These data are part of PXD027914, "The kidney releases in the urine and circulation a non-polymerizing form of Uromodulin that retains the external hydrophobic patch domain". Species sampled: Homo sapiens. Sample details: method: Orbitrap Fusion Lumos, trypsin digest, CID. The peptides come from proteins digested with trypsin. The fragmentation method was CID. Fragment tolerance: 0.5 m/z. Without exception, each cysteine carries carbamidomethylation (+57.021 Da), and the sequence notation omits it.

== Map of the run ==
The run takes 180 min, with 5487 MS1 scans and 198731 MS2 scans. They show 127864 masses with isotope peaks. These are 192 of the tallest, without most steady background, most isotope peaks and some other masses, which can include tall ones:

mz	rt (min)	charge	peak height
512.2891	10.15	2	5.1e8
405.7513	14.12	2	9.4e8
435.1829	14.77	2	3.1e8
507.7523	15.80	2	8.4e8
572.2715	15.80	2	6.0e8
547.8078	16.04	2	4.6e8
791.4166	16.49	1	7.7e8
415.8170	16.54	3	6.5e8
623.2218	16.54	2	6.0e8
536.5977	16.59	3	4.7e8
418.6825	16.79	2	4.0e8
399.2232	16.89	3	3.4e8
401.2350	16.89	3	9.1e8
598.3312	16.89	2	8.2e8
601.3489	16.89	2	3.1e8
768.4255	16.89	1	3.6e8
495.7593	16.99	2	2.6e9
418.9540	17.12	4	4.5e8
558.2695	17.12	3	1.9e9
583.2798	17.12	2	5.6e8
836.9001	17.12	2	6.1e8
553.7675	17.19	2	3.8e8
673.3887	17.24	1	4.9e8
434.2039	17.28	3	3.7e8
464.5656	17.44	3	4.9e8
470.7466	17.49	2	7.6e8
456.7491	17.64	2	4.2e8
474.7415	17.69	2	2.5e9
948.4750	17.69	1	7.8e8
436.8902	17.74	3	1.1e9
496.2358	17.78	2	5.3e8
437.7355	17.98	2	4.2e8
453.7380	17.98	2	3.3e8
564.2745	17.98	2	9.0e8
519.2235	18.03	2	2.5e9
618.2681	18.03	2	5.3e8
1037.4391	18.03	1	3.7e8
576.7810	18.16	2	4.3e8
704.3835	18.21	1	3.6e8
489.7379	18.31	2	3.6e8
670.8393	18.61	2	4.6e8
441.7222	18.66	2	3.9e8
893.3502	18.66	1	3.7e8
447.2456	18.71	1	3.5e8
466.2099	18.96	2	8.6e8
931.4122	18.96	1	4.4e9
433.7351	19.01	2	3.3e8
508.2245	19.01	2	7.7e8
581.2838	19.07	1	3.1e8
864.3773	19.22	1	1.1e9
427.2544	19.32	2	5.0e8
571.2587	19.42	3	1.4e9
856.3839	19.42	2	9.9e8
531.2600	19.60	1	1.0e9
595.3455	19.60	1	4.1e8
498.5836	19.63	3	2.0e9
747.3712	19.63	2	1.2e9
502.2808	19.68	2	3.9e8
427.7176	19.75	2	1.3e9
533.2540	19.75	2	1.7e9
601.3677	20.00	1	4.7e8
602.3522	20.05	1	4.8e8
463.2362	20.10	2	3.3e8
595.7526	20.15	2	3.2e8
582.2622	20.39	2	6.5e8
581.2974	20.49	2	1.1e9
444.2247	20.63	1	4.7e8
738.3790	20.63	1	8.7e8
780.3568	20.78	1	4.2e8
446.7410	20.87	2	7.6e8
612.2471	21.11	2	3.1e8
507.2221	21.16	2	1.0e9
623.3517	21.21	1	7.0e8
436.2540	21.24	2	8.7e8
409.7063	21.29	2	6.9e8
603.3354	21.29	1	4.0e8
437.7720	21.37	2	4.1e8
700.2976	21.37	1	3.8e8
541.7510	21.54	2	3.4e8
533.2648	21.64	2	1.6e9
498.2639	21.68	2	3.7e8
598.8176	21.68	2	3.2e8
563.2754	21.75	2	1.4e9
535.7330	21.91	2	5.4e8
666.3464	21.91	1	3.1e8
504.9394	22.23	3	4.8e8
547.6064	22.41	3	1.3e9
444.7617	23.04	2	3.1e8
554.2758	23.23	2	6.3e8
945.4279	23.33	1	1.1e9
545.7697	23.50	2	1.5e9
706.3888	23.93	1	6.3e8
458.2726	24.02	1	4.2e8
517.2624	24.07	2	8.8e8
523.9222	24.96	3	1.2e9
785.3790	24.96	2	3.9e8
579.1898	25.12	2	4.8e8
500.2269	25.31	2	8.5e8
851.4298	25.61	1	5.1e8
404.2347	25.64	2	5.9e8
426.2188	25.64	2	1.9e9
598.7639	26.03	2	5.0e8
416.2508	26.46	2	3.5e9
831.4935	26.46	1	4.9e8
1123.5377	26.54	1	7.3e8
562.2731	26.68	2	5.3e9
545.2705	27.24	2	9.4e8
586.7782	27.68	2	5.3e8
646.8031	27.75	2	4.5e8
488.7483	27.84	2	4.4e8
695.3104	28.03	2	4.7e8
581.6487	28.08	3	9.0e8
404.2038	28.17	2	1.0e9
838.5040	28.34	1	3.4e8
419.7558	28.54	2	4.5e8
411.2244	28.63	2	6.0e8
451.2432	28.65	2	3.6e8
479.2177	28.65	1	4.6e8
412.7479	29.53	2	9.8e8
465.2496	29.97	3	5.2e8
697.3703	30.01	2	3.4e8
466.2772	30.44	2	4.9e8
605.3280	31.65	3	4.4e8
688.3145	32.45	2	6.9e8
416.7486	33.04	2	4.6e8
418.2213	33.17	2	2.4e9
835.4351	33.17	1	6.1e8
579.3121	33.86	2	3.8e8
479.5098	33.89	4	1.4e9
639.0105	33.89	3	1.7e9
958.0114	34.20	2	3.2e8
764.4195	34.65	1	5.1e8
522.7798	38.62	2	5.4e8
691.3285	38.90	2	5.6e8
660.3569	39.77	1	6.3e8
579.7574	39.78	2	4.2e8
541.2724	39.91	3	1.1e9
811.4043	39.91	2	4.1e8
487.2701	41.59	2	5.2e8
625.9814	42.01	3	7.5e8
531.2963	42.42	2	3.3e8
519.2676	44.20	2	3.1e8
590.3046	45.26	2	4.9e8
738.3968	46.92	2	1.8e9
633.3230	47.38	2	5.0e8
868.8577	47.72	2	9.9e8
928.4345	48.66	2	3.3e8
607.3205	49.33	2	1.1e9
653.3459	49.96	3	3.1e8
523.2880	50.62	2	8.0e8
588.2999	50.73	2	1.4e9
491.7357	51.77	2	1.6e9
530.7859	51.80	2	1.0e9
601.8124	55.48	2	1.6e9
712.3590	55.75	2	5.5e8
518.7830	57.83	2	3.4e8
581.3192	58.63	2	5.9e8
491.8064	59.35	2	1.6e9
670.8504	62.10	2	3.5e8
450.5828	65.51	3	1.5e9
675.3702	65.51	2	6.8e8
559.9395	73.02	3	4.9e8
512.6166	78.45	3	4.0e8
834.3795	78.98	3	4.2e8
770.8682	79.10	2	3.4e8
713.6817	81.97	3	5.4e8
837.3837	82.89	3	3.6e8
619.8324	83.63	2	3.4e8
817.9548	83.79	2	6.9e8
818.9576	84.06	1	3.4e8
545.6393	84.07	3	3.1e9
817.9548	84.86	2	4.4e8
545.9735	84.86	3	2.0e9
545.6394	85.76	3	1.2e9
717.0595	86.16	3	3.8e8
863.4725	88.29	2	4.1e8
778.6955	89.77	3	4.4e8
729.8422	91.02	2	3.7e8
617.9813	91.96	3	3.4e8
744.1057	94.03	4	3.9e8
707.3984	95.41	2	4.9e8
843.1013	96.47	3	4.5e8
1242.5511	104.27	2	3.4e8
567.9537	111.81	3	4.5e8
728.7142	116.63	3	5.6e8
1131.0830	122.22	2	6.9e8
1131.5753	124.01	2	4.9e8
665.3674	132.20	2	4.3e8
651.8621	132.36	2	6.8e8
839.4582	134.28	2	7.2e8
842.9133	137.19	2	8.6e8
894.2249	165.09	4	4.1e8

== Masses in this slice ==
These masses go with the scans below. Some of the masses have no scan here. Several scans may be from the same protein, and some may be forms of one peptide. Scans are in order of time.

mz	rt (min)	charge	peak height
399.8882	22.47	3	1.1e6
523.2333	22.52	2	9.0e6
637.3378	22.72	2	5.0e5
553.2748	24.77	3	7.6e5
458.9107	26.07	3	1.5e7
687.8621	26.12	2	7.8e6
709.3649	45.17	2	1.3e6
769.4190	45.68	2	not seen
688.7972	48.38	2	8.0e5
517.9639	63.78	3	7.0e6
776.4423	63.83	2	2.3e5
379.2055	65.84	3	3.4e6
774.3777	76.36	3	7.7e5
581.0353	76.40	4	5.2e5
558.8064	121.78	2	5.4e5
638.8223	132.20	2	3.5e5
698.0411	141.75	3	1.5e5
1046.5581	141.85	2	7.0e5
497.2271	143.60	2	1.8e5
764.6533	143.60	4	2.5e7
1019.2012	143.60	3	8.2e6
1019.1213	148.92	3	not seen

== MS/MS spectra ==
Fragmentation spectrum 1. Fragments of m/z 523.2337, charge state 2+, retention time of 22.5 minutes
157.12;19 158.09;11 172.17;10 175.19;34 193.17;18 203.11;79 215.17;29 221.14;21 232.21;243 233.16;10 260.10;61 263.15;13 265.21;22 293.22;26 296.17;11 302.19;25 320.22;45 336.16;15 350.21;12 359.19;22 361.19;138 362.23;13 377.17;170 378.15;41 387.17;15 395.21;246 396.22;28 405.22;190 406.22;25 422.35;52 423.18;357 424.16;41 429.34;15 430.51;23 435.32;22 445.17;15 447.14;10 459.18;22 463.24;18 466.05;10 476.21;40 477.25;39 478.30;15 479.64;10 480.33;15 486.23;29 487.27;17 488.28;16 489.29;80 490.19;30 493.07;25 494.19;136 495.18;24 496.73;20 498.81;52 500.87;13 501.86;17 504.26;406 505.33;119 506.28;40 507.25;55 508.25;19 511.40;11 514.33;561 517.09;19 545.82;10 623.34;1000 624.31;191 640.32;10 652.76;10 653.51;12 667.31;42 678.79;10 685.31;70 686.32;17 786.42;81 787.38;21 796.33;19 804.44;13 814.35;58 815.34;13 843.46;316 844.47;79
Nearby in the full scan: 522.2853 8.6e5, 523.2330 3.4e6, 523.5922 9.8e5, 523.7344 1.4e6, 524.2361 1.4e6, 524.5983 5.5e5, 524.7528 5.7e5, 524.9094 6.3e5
Sequence: SDGYVYEGR (confidence 0.99)
Annotation:
- y(5), 623.34
- parent-H2O^2, 514.33
- b(5)-H2O, 504.26
- b(4), 423.18
- y(7), 843.46
- a(4), 395.21
- y(2), 232.21
- y(5) isotope, 624.31
- b(4)-H2O, 405.22
- y(3), 361.19
- a(5), 494.19
- b(5)-H2O isotope, 505.33
- y(6), 786.42
- y(7) isotope, 844.47
- b(2), 203.11
- b(6), 685.31
- b(3), 260.10
- b(7), 814.35
- y(4)-NH3, 507.25
- y(7)^2, 422.35
- b(6)-H2O, 667.31
- b(4) isotope, 424.16
- y(2)-NH3, 215.17
- b(4)-H2O isotope, 406.22
- y(6) isotope, 787.38
- y(4)-NH3 isotope, 508.25
- b(6) isotope, 686.32
- y(3) isotope, 362.23
- b(7) isotope, 815.34

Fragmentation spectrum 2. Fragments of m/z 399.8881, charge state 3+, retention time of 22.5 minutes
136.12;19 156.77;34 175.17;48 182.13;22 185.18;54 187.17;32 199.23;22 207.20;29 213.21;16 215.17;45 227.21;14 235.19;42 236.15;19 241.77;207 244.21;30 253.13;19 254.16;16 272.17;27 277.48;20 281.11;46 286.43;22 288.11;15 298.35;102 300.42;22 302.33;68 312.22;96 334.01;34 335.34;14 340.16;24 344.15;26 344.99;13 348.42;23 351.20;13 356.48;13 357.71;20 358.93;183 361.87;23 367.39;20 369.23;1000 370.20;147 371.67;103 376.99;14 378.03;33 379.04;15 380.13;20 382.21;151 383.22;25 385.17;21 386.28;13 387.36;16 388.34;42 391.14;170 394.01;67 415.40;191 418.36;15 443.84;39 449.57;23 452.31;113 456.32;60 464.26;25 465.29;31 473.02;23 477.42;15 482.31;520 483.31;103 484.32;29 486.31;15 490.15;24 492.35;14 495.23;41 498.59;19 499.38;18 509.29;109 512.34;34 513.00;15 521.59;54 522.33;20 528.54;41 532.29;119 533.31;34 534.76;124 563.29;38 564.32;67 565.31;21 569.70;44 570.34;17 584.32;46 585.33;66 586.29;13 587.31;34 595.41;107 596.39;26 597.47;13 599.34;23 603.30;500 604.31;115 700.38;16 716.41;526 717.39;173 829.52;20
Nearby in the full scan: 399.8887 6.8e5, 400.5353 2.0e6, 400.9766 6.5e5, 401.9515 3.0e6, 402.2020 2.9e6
Sequence: RPDYALLGHR (confidence 0.99)
Annotation:
- y(3) or b(3), 369.23
- b(6), 716.41
- y(4), 482.31
- b(5), 603.30
- y(4)^2, 241.77
- y(7)^2 or b(7)^2, 415.40
- b(6)^2, 358.93
- b(6) isotope, 717.39
- b(4), 532.29
- b(5) isotope, 604.31
- y(5), 595.41
- y(4) isotope, 483.31
- y(5)^2, 298.35
- y(2), 312.22
- b(5)-H2O, 585.33
- y(1), 175.17
- b(8)^2, 443.84
- b(4) isotope, 533.31
- y(4)-NH3, 465.29
- y(5) isotope, 596.39
- b(5)-H2O isotope, 586.29

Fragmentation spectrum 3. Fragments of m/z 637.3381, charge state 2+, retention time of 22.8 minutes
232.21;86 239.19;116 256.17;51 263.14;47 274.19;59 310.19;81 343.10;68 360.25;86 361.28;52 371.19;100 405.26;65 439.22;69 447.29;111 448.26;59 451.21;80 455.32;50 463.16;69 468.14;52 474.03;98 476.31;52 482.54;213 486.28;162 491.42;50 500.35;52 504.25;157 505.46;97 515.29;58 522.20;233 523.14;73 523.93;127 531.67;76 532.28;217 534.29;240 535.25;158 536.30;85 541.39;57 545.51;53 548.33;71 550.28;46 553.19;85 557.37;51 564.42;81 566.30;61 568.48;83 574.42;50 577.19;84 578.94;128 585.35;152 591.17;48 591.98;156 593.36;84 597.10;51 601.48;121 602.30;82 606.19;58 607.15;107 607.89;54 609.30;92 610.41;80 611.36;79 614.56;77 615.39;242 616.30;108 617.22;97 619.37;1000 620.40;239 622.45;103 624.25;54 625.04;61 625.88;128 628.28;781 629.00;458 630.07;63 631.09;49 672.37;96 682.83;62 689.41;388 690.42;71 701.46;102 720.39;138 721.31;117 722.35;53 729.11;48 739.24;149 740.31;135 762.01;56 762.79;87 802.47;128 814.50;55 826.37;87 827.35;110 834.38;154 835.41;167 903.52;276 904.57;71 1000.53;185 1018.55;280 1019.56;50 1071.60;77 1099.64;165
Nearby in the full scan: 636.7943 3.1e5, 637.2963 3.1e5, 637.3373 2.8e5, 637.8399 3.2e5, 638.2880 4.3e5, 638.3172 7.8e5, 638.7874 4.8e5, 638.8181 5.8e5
Sequence: VRDTLPSCAVR (confidence 0.99)
Annotation:
- parent-H2O^2, 628.28
- y(6), 689.41
- y(9), 1018.55
- y(8), 903.52
- b(9), 1000.53
- b(10), 1099.64
- b(5), 585.35
- y(7), 802.47
- b(2)-NH3, 239.19
- b(3), 371.19
- y(6)-NH3, 672.37
- a(10), 1071.60
- y(8) isotope, 904.57
- y(6) isotope, 690.42
- y(2), 274.19
- a(5), 557.37
- y(5)-H2O, 574.42
- b(4)-NH3, 455.32
- y(9) isotope, 1019.56

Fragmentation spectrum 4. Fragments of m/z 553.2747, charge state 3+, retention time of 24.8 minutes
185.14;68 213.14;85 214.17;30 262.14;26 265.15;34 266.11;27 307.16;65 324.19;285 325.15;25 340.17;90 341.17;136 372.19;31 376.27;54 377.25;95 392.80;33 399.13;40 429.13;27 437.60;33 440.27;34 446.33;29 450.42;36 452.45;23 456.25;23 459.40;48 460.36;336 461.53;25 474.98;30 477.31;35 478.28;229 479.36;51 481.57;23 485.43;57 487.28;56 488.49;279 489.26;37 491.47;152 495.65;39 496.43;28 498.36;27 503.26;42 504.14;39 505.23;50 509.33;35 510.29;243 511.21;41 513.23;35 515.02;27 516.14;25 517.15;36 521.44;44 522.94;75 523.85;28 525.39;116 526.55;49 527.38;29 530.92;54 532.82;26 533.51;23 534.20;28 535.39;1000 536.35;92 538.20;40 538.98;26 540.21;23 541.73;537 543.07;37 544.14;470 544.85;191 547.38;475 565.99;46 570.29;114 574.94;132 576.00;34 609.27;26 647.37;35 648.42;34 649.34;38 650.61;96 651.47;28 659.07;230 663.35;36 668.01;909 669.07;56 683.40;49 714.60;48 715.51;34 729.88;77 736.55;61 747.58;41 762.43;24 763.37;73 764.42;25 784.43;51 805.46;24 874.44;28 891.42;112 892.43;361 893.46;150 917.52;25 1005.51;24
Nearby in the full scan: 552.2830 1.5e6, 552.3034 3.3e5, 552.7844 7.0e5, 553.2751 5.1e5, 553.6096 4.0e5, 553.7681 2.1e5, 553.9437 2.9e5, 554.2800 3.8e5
Sequence: WHWVGAHTLGHNSR (confidence 0.99)
Annotation:
- y(12)^2, 668.01
- parent-H2O^3, 547.38
- b(2), 324.19
- b(8)^2, 488.49
- b(3), 510.29
- y(12)-H2O^2, 659.07
- b(9)^2, 544.85
- y(13)^3, 491.47
- y(11)^2, 574.94
- y(10)^2, 525.39
- y(5), 570.29
- y(3), 376.27
- y(7), 784.43
- y(6), 683.40
- b(3) isotope, 511.21
- y(4), 513.23
- b(7), 874.44
- b(4), 609.27
- y(2), 262.14

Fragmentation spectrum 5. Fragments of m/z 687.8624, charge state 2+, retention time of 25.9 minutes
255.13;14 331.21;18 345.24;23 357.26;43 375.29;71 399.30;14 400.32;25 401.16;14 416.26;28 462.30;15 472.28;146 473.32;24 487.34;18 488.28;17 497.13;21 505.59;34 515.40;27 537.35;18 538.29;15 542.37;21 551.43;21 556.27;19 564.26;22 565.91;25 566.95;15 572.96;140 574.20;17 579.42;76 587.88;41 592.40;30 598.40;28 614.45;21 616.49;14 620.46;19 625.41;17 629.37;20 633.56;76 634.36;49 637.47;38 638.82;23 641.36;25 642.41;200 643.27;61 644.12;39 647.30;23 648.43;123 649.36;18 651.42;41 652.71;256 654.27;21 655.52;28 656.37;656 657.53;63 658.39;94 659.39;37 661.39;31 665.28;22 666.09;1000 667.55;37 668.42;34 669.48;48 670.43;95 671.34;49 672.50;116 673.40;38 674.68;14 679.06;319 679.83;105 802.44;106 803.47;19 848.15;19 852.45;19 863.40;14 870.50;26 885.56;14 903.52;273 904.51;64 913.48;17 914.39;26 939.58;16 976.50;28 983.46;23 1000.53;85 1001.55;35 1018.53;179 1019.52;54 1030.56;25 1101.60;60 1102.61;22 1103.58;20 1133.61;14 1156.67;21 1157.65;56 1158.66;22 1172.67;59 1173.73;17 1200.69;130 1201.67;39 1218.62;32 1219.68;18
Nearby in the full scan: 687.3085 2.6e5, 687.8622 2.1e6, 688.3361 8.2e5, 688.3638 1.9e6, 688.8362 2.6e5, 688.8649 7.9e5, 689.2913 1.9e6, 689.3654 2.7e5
Compared with scan 3, the neutral mass is about 101.05 Da heavier. The peaks in common include scan 3's y(7), y(8) and y(9). Moved by the same mass: that scan's b(3) to 472.28 (b(4) here), b(9) to 1101.60 (b(10) here), b(10) to 1200.69 (b(11) here).
Sequence: TVRDTLPSCAVR (confidence 0.99)
Annotation:
- parent-H2O^2, 679.06
- y(8), 903.52
- y(9), 1018.53
- b(4), 472.28
- b(11), 1200.69
- y(7), 802.44
- a(6), 658.39
- y(9)-H2O, 1000.53
- y(8) isotope, 904.51
- b(10), 1101.60
- a(11), 1172.67
- y(10)-NH3, 1157.65
- y(9) isotope, 1019.52
- b(3), 357.26
- b(11) isotope, 1201.67
- y(5), 592.40
- b(8), 870.50
- b(9), 1030.56
- b(4) isotope, 473.32
- y(3), 345.24
- b(10) isotope, 1102.61
- y(10)-NH3 isotope, 1158.66
- y(10)-H2O, 1156.67
- y(7) isotope, 803.47

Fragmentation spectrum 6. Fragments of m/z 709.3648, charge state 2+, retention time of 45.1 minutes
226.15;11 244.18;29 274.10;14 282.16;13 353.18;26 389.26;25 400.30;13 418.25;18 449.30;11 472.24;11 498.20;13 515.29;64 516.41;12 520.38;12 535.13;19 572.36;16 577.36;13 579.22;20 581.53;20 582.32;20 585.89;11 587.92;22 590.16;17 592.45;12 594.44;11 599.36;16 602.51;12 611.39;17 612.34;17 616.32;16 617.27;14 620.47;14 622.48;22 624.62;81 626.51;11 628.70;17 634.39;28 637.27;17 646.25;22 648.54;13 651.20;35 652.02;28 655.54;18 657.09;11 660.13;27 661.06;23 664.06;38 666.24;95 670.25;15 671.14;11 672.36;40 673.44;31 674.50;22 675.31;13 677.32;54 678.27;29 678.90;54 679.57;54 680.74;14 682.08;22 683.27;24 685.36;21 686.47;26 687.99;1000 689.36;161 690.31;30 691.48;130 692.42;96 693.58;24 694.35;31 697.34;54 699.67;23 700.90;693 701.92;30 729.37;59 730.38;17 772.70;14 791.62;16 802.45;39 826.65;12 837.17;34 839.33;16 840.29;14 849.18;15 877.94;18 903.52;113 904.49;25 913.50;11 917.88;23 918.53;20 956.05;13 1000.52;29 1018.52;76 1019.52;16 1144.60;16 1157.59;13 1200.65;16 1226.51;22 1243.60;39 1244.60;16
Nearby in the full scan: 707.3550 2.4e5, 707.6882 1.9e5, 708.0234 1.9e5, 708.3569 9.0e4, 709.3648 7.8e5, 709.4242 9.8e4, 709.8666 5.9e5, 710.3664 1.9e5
Compared with scan 5, this peptide measures about 43.00 Da heavier. Recurring here: scan 5's y(7), y(8) and y(9). Shifted by that mass: scan 5's b(4) to 515.29, b(11) to 1243.60.
Sequence: (carb)-TVRDTLPSCAVR (confidence 0.85); something else (confidence 0.15)
Annotation:
- y(6), 689.36
- y(8), 903.52
- y(9), 1018.52
- b(4), 515.29
- b(6), 729.37
- y(6)-NH3, 672.36
- b(11), 1243.60
- y(7), 802.45
- y(6) isotope, 690.31
- b(2), 244.18
- y(9)-H2O, 1000.52
- y(8) isotope, 904.49
- b(11)-NH3, 1226.51
- y(10)^2, 587.92
- b(6) isotope, 730.38
- b(11) isotope, 1244.60
- y(9) isotope, 1019.52
- b(4) isotope, 516.41

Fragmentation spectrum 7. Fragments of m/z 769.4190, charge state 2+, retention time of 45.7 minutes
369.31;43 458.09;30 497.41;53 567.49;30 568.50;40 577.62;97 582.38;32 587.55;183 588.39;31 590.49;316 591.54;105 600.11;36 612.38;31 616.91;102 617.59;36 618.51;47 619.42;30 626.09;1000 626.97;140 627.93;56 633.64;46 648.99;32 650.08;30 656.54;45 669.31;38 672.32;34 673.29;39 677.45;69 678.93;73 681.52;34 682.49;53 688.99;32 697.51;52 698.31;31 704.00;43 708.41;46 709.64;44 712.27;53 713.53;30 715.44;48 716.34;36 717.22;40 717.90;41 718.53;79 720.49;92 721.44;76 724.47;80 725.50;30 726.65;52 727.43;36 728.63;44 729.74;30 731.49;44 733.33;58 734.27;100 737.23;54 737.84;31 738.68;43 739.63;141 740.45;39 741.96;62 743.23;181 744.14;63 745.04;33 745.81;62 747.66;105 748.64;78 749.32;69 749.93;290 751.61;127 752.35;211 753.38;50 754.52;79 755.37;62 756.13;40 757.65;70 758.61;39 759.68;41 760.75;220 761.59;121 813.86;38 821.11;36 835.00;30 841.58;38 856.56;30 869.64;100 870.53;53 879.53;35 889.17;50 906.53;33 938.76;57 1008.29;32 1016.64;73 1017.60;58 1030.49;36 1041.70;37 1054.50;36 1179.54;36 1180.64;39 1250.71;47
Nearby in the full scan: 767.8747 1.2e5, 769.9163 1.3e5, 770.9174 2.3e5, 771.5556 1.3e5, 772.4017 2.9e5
Sequence: TWPHFTATVKPRP (confidence 0.99)
Annotation:
- y(11)^2, 626.09
- parent-H2O^2, 760.75
- b(6)-H2O, 752.35
- y(11)-H2O^2, 616.91
- y(8), 869.64
- y(10)^2, 577.62
- y(9), 1016.64
- y(9) isotope, 1017.60
- y(8) isotope, 870.53
- y(4), 497.41
- y(6), 697.51
- b(6)-H2O isotope, 753.38
- y(11), 1250.71
- y(3), 369.31
- b(5), 669.31
- y(6) isotope, 698.31

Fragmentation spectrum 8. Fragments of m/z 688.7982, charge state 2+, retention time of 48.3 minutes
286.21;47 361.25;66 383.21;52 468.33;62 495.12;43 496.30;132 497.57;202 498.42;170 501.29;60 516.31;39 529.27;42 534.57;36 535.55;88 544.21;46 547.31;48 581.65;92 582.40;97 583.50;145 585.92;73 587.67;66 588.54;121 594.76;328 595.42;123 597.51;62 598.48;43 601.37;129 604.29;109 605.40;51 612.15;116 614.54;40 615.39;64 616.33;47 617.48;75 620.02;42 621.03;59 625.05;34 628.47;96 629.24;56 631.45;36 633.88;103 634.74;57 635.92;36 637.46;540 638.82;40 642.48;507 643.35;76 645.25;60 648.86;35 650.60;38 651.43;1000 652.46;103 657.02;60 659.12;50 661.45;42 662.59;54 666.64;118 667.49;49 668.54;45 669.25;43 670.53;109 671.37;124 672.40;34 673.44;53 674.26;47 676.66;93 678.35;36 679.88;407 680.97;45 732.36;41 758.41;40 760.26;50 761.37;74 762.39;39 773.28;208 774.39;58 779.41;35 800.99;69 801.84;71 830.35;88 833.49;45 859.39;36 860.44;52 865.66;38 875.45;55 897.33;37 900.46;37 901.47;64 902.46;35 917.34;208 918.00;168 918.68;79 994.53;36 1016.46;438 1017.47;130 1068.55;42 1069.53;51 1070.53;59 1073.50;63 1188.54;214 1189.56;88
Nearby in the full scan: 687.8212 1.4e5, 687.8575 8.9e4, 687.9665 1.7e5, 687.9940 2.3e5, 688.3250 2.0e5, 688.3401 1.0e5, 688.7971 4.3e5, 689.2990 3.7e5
Sequence: YHQDTQGWGDIG (confidence 0.99)
Annotation:
- b(11)^2, 651.43
- b(11)-H2O^2, 642.48
- b(8), 1016.46
- parent-H2O^2, 679.88
- b(10)^2, 594.76
- b(10), 1188.54
- b(6), 773.28
- b(8) isotope, 1017.47
- y(6), 604.29
- b(10) isotope, 1189.56
- b(7), 830.35
- y(4), 361.25
- b(9), 1073.50
- b(5), 645.25
- b(6) isotope, 774.39
- y(6) isotope, 605.40
- y(5), 547.31
- y(3)-H2O, 286.21
- b(4), 544.21
- y(8), 833.49
- y(5)-H2O, 529.27
- y(7), 732.36
- a(4), 516.31

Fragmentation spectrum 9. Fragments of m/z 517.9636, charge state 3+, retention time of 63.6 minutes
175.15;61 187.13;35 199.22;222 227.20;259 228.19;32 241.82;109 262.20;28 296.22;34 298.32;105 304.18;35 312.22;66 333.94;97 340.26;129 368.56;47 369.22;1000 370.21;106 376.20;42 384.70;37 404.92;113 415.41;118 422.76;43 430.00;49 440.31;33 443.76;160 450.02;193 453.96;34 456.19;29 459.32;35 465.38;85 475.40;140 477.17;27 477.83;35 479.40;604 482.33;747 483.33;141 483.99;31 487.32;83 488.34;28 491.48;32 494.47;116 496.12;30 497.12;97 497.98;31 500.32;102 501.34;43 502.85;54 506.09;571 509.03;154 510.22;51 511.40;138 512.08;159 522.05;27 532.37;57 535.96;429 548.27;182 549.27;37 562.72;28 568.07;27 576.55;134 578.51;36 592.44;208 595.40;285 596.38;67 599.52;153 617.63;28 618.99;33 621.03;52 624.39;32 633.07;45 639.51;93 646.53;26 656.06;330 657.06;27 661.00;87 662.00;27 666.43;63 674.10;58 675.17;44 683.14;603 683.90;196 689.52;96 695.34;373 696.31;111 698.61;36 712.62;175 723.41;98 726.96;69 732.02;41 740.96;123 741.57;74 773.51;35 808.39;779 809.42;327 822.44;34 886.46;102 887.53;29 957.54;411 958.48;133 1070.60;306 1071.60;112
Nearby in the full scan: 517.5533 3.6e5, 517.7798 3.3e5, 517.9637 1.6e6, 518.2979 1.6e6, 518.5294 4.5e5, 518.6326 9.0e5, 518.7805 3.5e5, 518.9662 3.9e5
Compared with scan 2, this peptide measures about 354.23 Da heavier. Shared peaks include scan 2's y(1), y(2), y(4), y(4)^2, y(5) and y(5)^2. Moved by the same mass, divided by the ion's charge: scan 2's b(4) to 886.46 (b(8) here), b(5) to 957.54 (b(9) here), b(6) to 1070.60 (b(10) here), b(6)^2 to 535.96 (b(10)^2 here), b(8)^2 to 621.03 (b(12)^2 here).
Sequence: AGLLRPDYALLGHR (confidence 0.99)
Annotation:
- y(3), 369.22
- y(4), 482.33
- b(9)^2, 479.40
- b(10)^2, 535.96
- b(9), 957.54
- y(11)^2, 656.06
- b(10), 1070.60
- y(5), 595.40
- b(11)^2, 592.44
- y(12)^2, 712.62
- b(8)^2, 443.76
- parent-H2O^3, 512.08
- y(10)^2, 599.52
- y(4) isotope, 483.33
- y(12)^3, 475.40
- b(5), 511.40
- b(9) isotope, 958.48
- y(13)^2, 740.96
- y(7)^2, 415.41
- y(13)^3 or b(5)-NH3, 494.47
- b(10) isotope, 1071.60
- y(4)^2, 241.82
- y(3) isotope, 370.21
- y(5)^2, 298.32
- b(8), 886.46
- b(7), 723.41
- y(6)^2, 333.94
- b(13)^2, 689.52
- y(5) isotope, 596.38
- y(2), 312.22
- y(6), 666.43
- y(1), 175.15
- b(12)^2, 621.03
- b(8) isotope, 887.53

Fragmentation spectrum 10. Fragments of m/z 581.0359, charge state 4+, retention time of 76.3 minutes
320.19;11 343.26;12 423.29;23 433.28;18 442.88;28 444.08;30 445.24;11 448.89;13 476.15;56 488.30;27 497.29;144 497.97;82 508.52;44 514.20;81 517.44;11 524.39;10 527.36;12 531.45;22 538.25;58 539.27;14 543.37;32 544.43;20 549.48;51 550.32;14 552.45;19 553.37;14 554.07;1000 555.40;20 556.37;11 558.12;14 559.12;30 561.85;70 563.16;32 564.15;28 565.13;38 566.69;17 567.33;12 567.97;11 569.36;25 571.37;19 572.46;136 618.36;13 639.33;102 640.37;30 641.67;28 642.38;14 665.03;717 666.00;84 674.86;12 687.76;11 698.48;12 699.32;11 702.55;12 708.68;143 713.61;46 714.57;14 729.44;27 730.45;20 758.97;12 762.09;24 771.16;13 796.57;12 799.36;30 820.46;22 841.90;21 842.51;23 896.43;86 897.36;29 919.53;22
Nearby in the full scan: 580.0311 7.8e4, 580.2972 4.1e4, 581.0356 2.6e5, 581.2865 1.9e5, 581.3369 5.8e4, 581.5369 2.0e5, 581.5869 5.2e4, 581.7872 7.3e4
Sequence: FLYVHHTYVPAPPCTDFTR (confidence 0.90)
Annotation:
- b(11)^2, 665.03
- y(8)^2, 497.29
- y(5), 639.33
- y(7), 896.43
- y(4), 538.25
- b(12)^2, 713.61
- y(5) isotope, 640.37
- y(6), 799.36
- y(7) isotope, 897.36
- b(13)^2, 762.09
- y(3), 423.29
- b(14)^2, 841.90
- y(4) isotope, 539.27

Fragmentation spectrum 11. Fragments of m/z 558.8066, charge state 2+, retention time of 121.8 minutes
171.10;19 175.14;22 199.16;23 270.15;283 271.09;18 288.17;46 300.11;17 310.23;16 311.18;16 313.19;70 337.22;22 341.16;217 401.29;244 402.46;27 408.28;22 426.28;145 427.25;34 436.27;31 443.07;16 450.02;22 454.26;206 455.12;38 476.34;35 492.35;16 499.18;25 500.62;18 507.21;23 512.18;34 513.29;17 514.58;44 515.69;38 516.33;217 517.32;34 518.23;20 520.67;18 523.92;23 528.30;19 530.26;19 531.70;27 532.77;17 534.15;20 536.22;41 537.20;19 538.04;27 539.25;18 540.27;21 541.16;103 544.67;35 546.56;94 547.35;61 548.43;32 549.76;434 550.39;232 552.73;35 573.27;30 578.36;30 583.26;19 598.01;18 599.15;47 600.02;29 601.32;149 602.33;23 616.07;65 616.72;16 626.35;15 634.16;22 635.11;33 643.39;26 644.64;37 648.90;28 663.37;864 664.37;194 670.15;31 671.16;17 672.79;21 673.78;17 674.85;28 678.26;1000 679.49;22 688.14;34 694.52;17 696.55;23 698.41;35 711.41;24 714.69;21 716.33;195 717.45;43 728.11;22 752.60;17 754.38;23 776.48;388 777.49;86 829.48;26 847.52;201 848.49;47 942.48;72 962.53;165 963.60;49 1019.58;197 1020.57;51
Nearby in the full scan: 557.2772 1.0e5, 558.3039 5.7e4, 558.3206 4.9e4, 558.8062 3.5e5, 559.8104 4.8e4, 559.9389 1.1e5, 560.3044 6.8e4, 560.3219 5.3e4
Sequence: PGDALFDLLR (confidence 0.99)
Annotation:
- y(5), 663.37
- parent-H2O^2, 549.76
- y(6), 776.48
- b(3), 270.15
- y(3), 401.29
- b(4), 341.16
- y(4), 516.33
- b(5), 454.26
- y(7), 847.52
- y(9), 1019.58
- b(7), 716.33
- y(5) isotope, 664.37
- y(8), 962.53
- b(6), 601.32
- a(5), 426.28
- y(6) isotope, 777.49
- b(9), 942.48
- a(4), 313.19
- y(9) isotope, 1020.57
- y(8) isotope, 963.60
- y(7) isotope, 848.49
- y(2), 288.17
- b(7) isotope, 717.45
- b(5) isotope, 455.12
- b(7)-H2O, 698.41
- y(4) isotope, 517.32
- b(5)-H2O, 436.27
- a(6), 573.27
- y(3) isotope, 402.46
- b(6) isotope, 602.33
- y(1), 175.14

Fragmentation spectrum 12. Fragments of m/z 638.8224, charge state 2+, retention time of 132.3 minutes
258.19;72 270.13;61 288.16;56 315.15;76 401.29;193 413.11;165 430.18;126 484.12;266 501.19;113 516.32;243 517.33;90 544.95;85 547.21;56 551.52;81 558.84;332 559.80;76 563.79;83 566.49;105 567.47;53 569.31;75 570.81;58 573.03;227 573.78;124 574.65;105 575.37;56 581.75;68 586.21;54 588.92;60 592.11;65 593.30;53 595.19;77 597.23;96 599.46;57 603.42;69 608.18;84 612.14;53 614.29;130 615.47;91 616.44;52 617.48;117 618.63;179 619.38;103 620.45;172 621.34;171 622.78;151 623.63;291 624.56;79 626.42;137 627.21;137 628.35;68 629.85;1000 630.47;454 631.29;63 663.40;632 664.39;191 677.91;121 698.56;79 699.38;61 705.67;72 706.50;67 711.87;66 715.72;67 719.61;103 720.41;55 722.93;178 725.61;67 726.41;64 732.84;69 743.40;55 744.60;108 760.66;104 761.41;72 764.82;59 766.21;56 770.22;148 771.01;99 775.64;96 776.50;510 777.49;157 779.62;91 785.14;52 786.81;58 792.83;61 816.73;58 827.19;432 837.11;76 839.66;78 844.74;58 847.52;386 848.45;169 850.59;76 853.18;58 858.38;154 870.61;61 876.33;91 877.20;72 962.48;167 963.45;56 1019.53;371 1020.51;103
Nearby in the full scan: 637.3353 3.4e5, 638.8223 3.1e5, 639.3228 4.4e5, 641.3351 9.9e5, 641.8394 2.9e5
Against scan 11, this peptide measures about 160.03 Da heavier. The peaks in common include scan 11's y(2), y(3), y(4), y(5), y(6), y(7), y(8) and y(9). Moved by the same mass: scan 11's b(3) to 430.18 (b(4) here), b(4) to 501.19 (b(5) here), b(5) to 614.29 (b(6) here), b(7) to 876.33 (b(8) here).
Sequence: CPGDALFDLLR (confidence 0.99)
Annotation:
- parent-H2O^2, 629.85
- y(5), 663.40
- y(6), 776.50
- y(7), 847.52
- y(9), 1019.53
- y(10)^2, 558.84
- y(4), 516.32
- y(3), 401.29
- y(5) isotope, 664.39
- y(7) isotope, 848.45
- y(8), 962.48
- y(6) isotope, 777.49
- b(8)-H2O, 858.38
- b(6), 614.29
- b(4), 430.18
- b(5), 501.19
- y(9) isotope, 1020.51
- b(8), 876.33
- y(4) isotope, 517.33
- b(3), 315.15
- b(2), 258.19
- y(2), 288.16
- y(8) isotope, 963.45
- b(7)-H2O, 743.40

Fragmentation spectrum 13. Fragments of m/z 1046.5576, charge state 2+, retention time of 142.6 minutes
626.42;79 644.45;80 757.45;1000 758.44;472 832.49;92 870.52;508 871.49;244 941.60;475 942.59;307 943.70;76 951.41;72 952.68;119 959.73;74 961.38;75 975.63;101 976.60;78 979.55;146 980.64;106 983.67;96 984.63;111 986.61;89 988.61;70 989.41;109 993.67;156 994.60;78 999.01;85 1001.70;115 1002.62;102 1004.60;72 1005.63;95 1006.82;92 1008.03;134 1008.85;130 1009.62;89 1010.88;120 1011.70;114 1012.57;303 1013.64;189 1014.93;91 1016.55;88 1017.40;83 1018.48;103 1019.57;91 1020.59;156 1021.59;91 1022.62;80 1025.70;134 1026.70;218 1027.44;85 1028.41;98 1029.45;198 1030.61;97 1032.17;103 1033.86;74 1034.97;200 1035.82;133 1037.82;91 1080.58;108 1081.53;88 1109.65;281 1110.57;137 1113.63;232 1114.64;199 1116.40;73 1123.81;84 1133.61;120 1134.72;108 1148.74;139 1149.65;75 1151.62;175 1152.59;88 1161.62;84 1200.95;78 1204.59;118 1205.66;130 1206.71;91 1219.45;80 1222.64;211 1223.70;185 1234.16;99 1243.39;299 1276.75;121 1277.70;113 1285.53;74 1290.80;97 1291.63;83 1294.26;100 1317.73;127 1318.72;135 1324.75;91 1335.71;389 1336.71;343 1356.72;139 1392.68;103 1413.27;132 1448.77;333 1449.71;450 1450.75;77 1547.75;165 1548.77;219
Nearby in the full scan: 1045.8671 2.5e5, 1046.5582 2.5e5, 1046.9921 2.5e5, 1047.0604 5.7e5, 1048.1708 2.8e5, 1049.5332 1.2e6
Sequence: GFGVAIVGN(deam)YTAALPTEAALR (confidence 0.85); something else (confidence 0.15)
Annotation:
- y(7), 757.45
- y(8), 870.52
- y(9), 941.60
- y(7) isotope, 758.44
- b(14), 1335.71
- b(14) isotope, 1336.71
- y(14), 1448.77
- y(9) isotope, 942.59
- y(10), 1012.57
- y(8) isotope, 871.49
- y(11), 1113.63
- b(13), 1222.64
- y(11) isotope, 1114.64
- y(10) isotope, 1013.64
- b(13) isotope, 1223.70
- b(12), 1151.62
- y(15), 1547.75
- b(10), 979.55
- b(14)-NH3, 1318.72
- b(14)-H2O, 1317.73
- y(12), 1276.75
- b(12)-H2O, 1133.61
- b(13)-H2O, 1204.59
- y(12) isotope, 1277.70
- b(12)-H2O isotope, 1134.72
- b(11), 1080.58
- b(10) isotope, 980.64
- parent-H2O^2, 1037.82
- b(11) isotope, 1081.53
- b(12) isotope, 1152.59
- b(7), 644.45
- b(7)-H2O, 626.42
- b(10)-H2O, 961.38

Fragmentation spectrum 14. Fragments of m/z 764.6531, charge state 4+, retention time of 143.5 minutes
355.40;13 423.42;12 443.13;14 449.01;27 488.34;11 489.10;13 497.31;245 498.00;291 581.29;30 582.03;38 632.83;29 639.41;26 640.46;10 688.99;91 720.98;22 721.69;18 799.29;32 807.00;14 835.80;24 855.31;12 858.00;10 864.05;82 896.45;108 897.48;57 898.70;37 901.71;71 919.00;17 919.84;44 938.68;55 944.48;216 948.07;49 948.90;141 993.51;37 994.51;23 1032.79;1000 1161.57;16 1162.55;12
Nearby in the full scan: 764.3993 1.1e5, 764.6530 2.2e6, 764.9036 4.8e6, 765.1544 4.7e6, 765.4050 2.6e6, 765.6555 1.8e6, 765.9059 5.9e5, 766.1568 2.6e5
Against scan 10, the neutral mass is about 734.47 Da heavier. Shared peaks include scan 10's y(5), y(6), y(7) and y(8)^2.
Sequence: LLQLPLGFLYVHHTYVPAPPCTDFTR (confidence 0.90)
Annotation:
- y(8)^2, 497.31
- y(7), 896.45
- y(7) isotope, 897.48
- b(16)^2, 948.07
- y(8), 993.51
- y(6), 799.29
- y(10)^2, 581.29
- y(7)^2, 449.01
- y(5), 639.41
- y(8) isotope, 994.51
- b(19)^3, 720.98
- y(5) isotope, 640.46

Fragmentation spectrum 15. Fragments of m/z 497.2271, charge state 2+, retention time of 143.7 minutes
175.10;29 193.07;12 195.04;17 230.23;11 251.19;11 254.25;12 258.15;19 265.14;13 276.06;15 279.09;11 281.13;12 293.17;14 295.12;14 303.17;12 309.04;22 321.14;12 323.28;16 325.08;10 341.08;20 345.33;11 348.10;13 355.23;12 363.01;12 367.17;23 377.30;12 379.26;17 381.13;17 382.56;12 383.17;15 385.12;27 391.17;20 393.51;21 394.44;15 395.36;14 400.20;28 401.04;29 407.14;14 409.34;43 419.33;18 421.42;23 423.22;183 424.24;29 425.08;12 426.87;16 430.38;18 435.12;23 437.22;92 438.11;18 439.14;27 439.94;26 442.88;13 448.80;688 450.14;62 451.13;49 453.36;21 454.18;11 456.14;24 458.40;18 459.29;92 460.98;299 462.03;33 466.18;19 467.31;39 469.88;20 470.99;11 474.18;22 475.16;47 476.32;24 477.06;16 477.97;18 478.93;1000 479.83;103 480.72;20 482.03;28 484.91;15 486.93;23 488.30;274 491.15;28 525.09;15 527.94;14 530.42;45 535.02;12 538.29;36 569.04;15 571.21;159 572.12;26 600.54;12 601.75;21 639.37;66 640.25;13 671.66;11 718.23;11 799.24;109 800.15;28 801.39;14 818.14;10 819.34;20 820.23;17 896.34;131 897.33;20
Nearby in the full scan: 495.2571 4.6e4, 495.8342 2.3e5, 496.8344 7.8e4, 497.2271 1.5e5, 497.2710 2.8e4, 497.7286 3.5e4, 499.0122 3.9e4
Relative to scan 10, the neutral mass is about 1327.67 Da lighter. Recurring here: that scan's y(3), y(4), y(5), y(6) and y(7).
Sequence: PPCTDFTR (confidence 0.99)
Annotation:
- y(7)^2, 448.80
- parent-H2O^2, 488.30
- y(3), 423.22
- b(5), 571.21
- y(7), 896.34
- y(6), 799.24
- y(5), 639.37
- y(4), 538.29
- y(3) isotope, 424.24
- y(1), 175.10
- y(6)^2, 400.20
- y(6) isotope, 800.15
- b(5) isotope, 572.12
- b(4), 456.14
- b(7), 819.34
- y(7) isotope, 897.33
- y(5) isotope, 640.25

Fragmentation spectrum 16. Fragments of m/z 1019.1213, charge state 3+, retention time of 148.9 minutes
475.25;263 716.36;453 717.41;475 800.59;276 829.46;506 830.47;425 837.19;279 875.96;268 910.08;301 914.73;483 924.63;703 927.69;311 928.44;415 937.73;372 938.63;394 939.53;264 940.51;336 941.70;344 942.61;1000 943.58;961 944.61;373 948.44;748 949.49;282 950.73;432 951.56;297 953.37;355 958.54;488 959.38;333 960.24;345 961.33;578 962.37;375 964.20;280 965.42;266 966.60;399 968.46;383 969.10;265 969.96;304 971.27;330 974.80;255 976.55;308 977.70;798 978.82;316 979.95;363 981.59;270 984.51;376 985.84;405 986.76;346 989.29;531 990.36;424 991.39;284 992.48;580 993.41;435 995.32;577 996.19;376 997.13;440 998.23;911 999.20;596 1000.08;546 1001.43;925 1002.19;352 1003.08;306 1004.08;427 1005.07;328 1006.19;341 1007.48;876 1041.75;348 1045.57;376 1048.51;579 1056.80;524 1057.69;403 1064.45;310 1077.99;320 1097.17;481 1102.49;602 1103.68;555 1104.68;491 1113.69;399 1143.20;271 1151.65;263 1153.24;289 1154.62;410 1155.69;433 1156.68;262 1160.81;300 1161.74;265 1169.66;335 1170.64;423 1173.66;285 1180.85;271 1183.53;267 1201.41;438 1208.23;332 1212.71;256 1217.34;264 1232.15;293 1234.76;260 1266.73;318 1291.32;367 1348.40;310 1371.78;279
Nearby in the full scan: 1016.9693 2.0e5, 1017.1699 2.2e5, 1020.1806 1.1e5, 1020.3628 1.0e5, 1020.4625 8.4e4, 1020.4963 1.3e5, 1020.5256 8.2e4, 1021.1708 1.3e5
Sequence: YHQDTQGWGDIGYSFVVGSDGYVYEGR (confidence 0.90)
Annotation:
- b(17)^2, 977.70
- y(10), 1102.49
- y(8), 958.54
- y(11), 1201.41
- y(20)^2, 1113.69
- y(9), 1045.57
- b(18)^2, 1006.19
- y(8) isotope, 959.38
- b(23)^2, 1266.73
- b(24)^2, 1348.40
- y(11)-H2O, 1183.53
- b(22)^2, 1217.34

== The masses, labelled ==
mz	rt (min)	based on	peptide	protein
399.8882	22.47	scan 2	RPDYALLGHR	PGLYRP2
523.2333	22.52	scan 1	SDGYVYEGR	PGLYRP2
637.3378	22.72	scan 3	VRDTLPSCAVR	PGLYRP2
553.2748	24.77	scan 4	WHWVGAHTLGHNSR	PGLYRP2
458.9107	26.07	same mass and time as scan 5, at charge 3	TVRDTLPSCAVR	PGLYRP2
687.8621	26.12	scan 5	TVRDTLPSCAVR	PGLYRP2
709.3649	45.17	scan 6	(carb)-TVRDTLPSCAVR	PGLYRP2
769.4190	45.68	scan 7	TWPHFTATVKPRP	PGLYRP2
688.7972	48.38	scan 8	YHQDTQGWGDIG	PGLYRP2
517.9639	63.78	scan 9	AGLLRPDYALLGHR	PGLYRP2
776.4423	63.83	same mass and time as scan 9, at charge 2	AGLLRPDYALLGHR	PGLYRP2
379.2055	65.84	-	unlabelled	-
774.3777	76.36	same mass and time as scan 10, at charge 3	FLYVHHTYVPAPPCTDFTR	PGLYRP2
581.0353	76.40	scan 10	FLYVHHTYVPAPPCTDFTR	PGLYRP2
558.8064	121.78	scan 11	PGDALFDLLR	PGLYRP2
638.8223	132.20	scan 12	CPGDALFDLLR	PGLYRP2
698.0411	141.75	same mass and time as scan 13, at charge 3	GFGVAIVGN(deam)YTAALPTEAALR	PGLYRP2
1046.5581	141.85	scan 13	GFGVAIVGN(deam)YTAALPTEAALR	PGLYRP2
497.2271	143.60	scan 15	PPCTDFTR	PGLYRP2
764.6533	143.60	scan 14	LLQLPLGFLYVHHTYVPAPPCTDFTR	PGLYRP2
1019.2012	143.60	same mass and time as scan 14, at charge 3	LLQLPLGFLYVHHTYVPAPPCTDFTR	PGLYRP2
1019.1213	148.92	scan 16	YHQDTQGWGDIGYSFVVGSDGYVYEGR	PGLYRP2

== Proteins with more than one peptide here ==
- Scans 1, 2, 3, 4, 5, 6, 7, 8, 9, 10, 11, 12, 13, 14, 15 and 16: 15 peptides of N-acetylmuramoyl-L-alanine amidase (PGLYRP2, Q96PD5). These scans cover residues 399-424, 435-461, 463-523 and 530-553 of its 576 residues.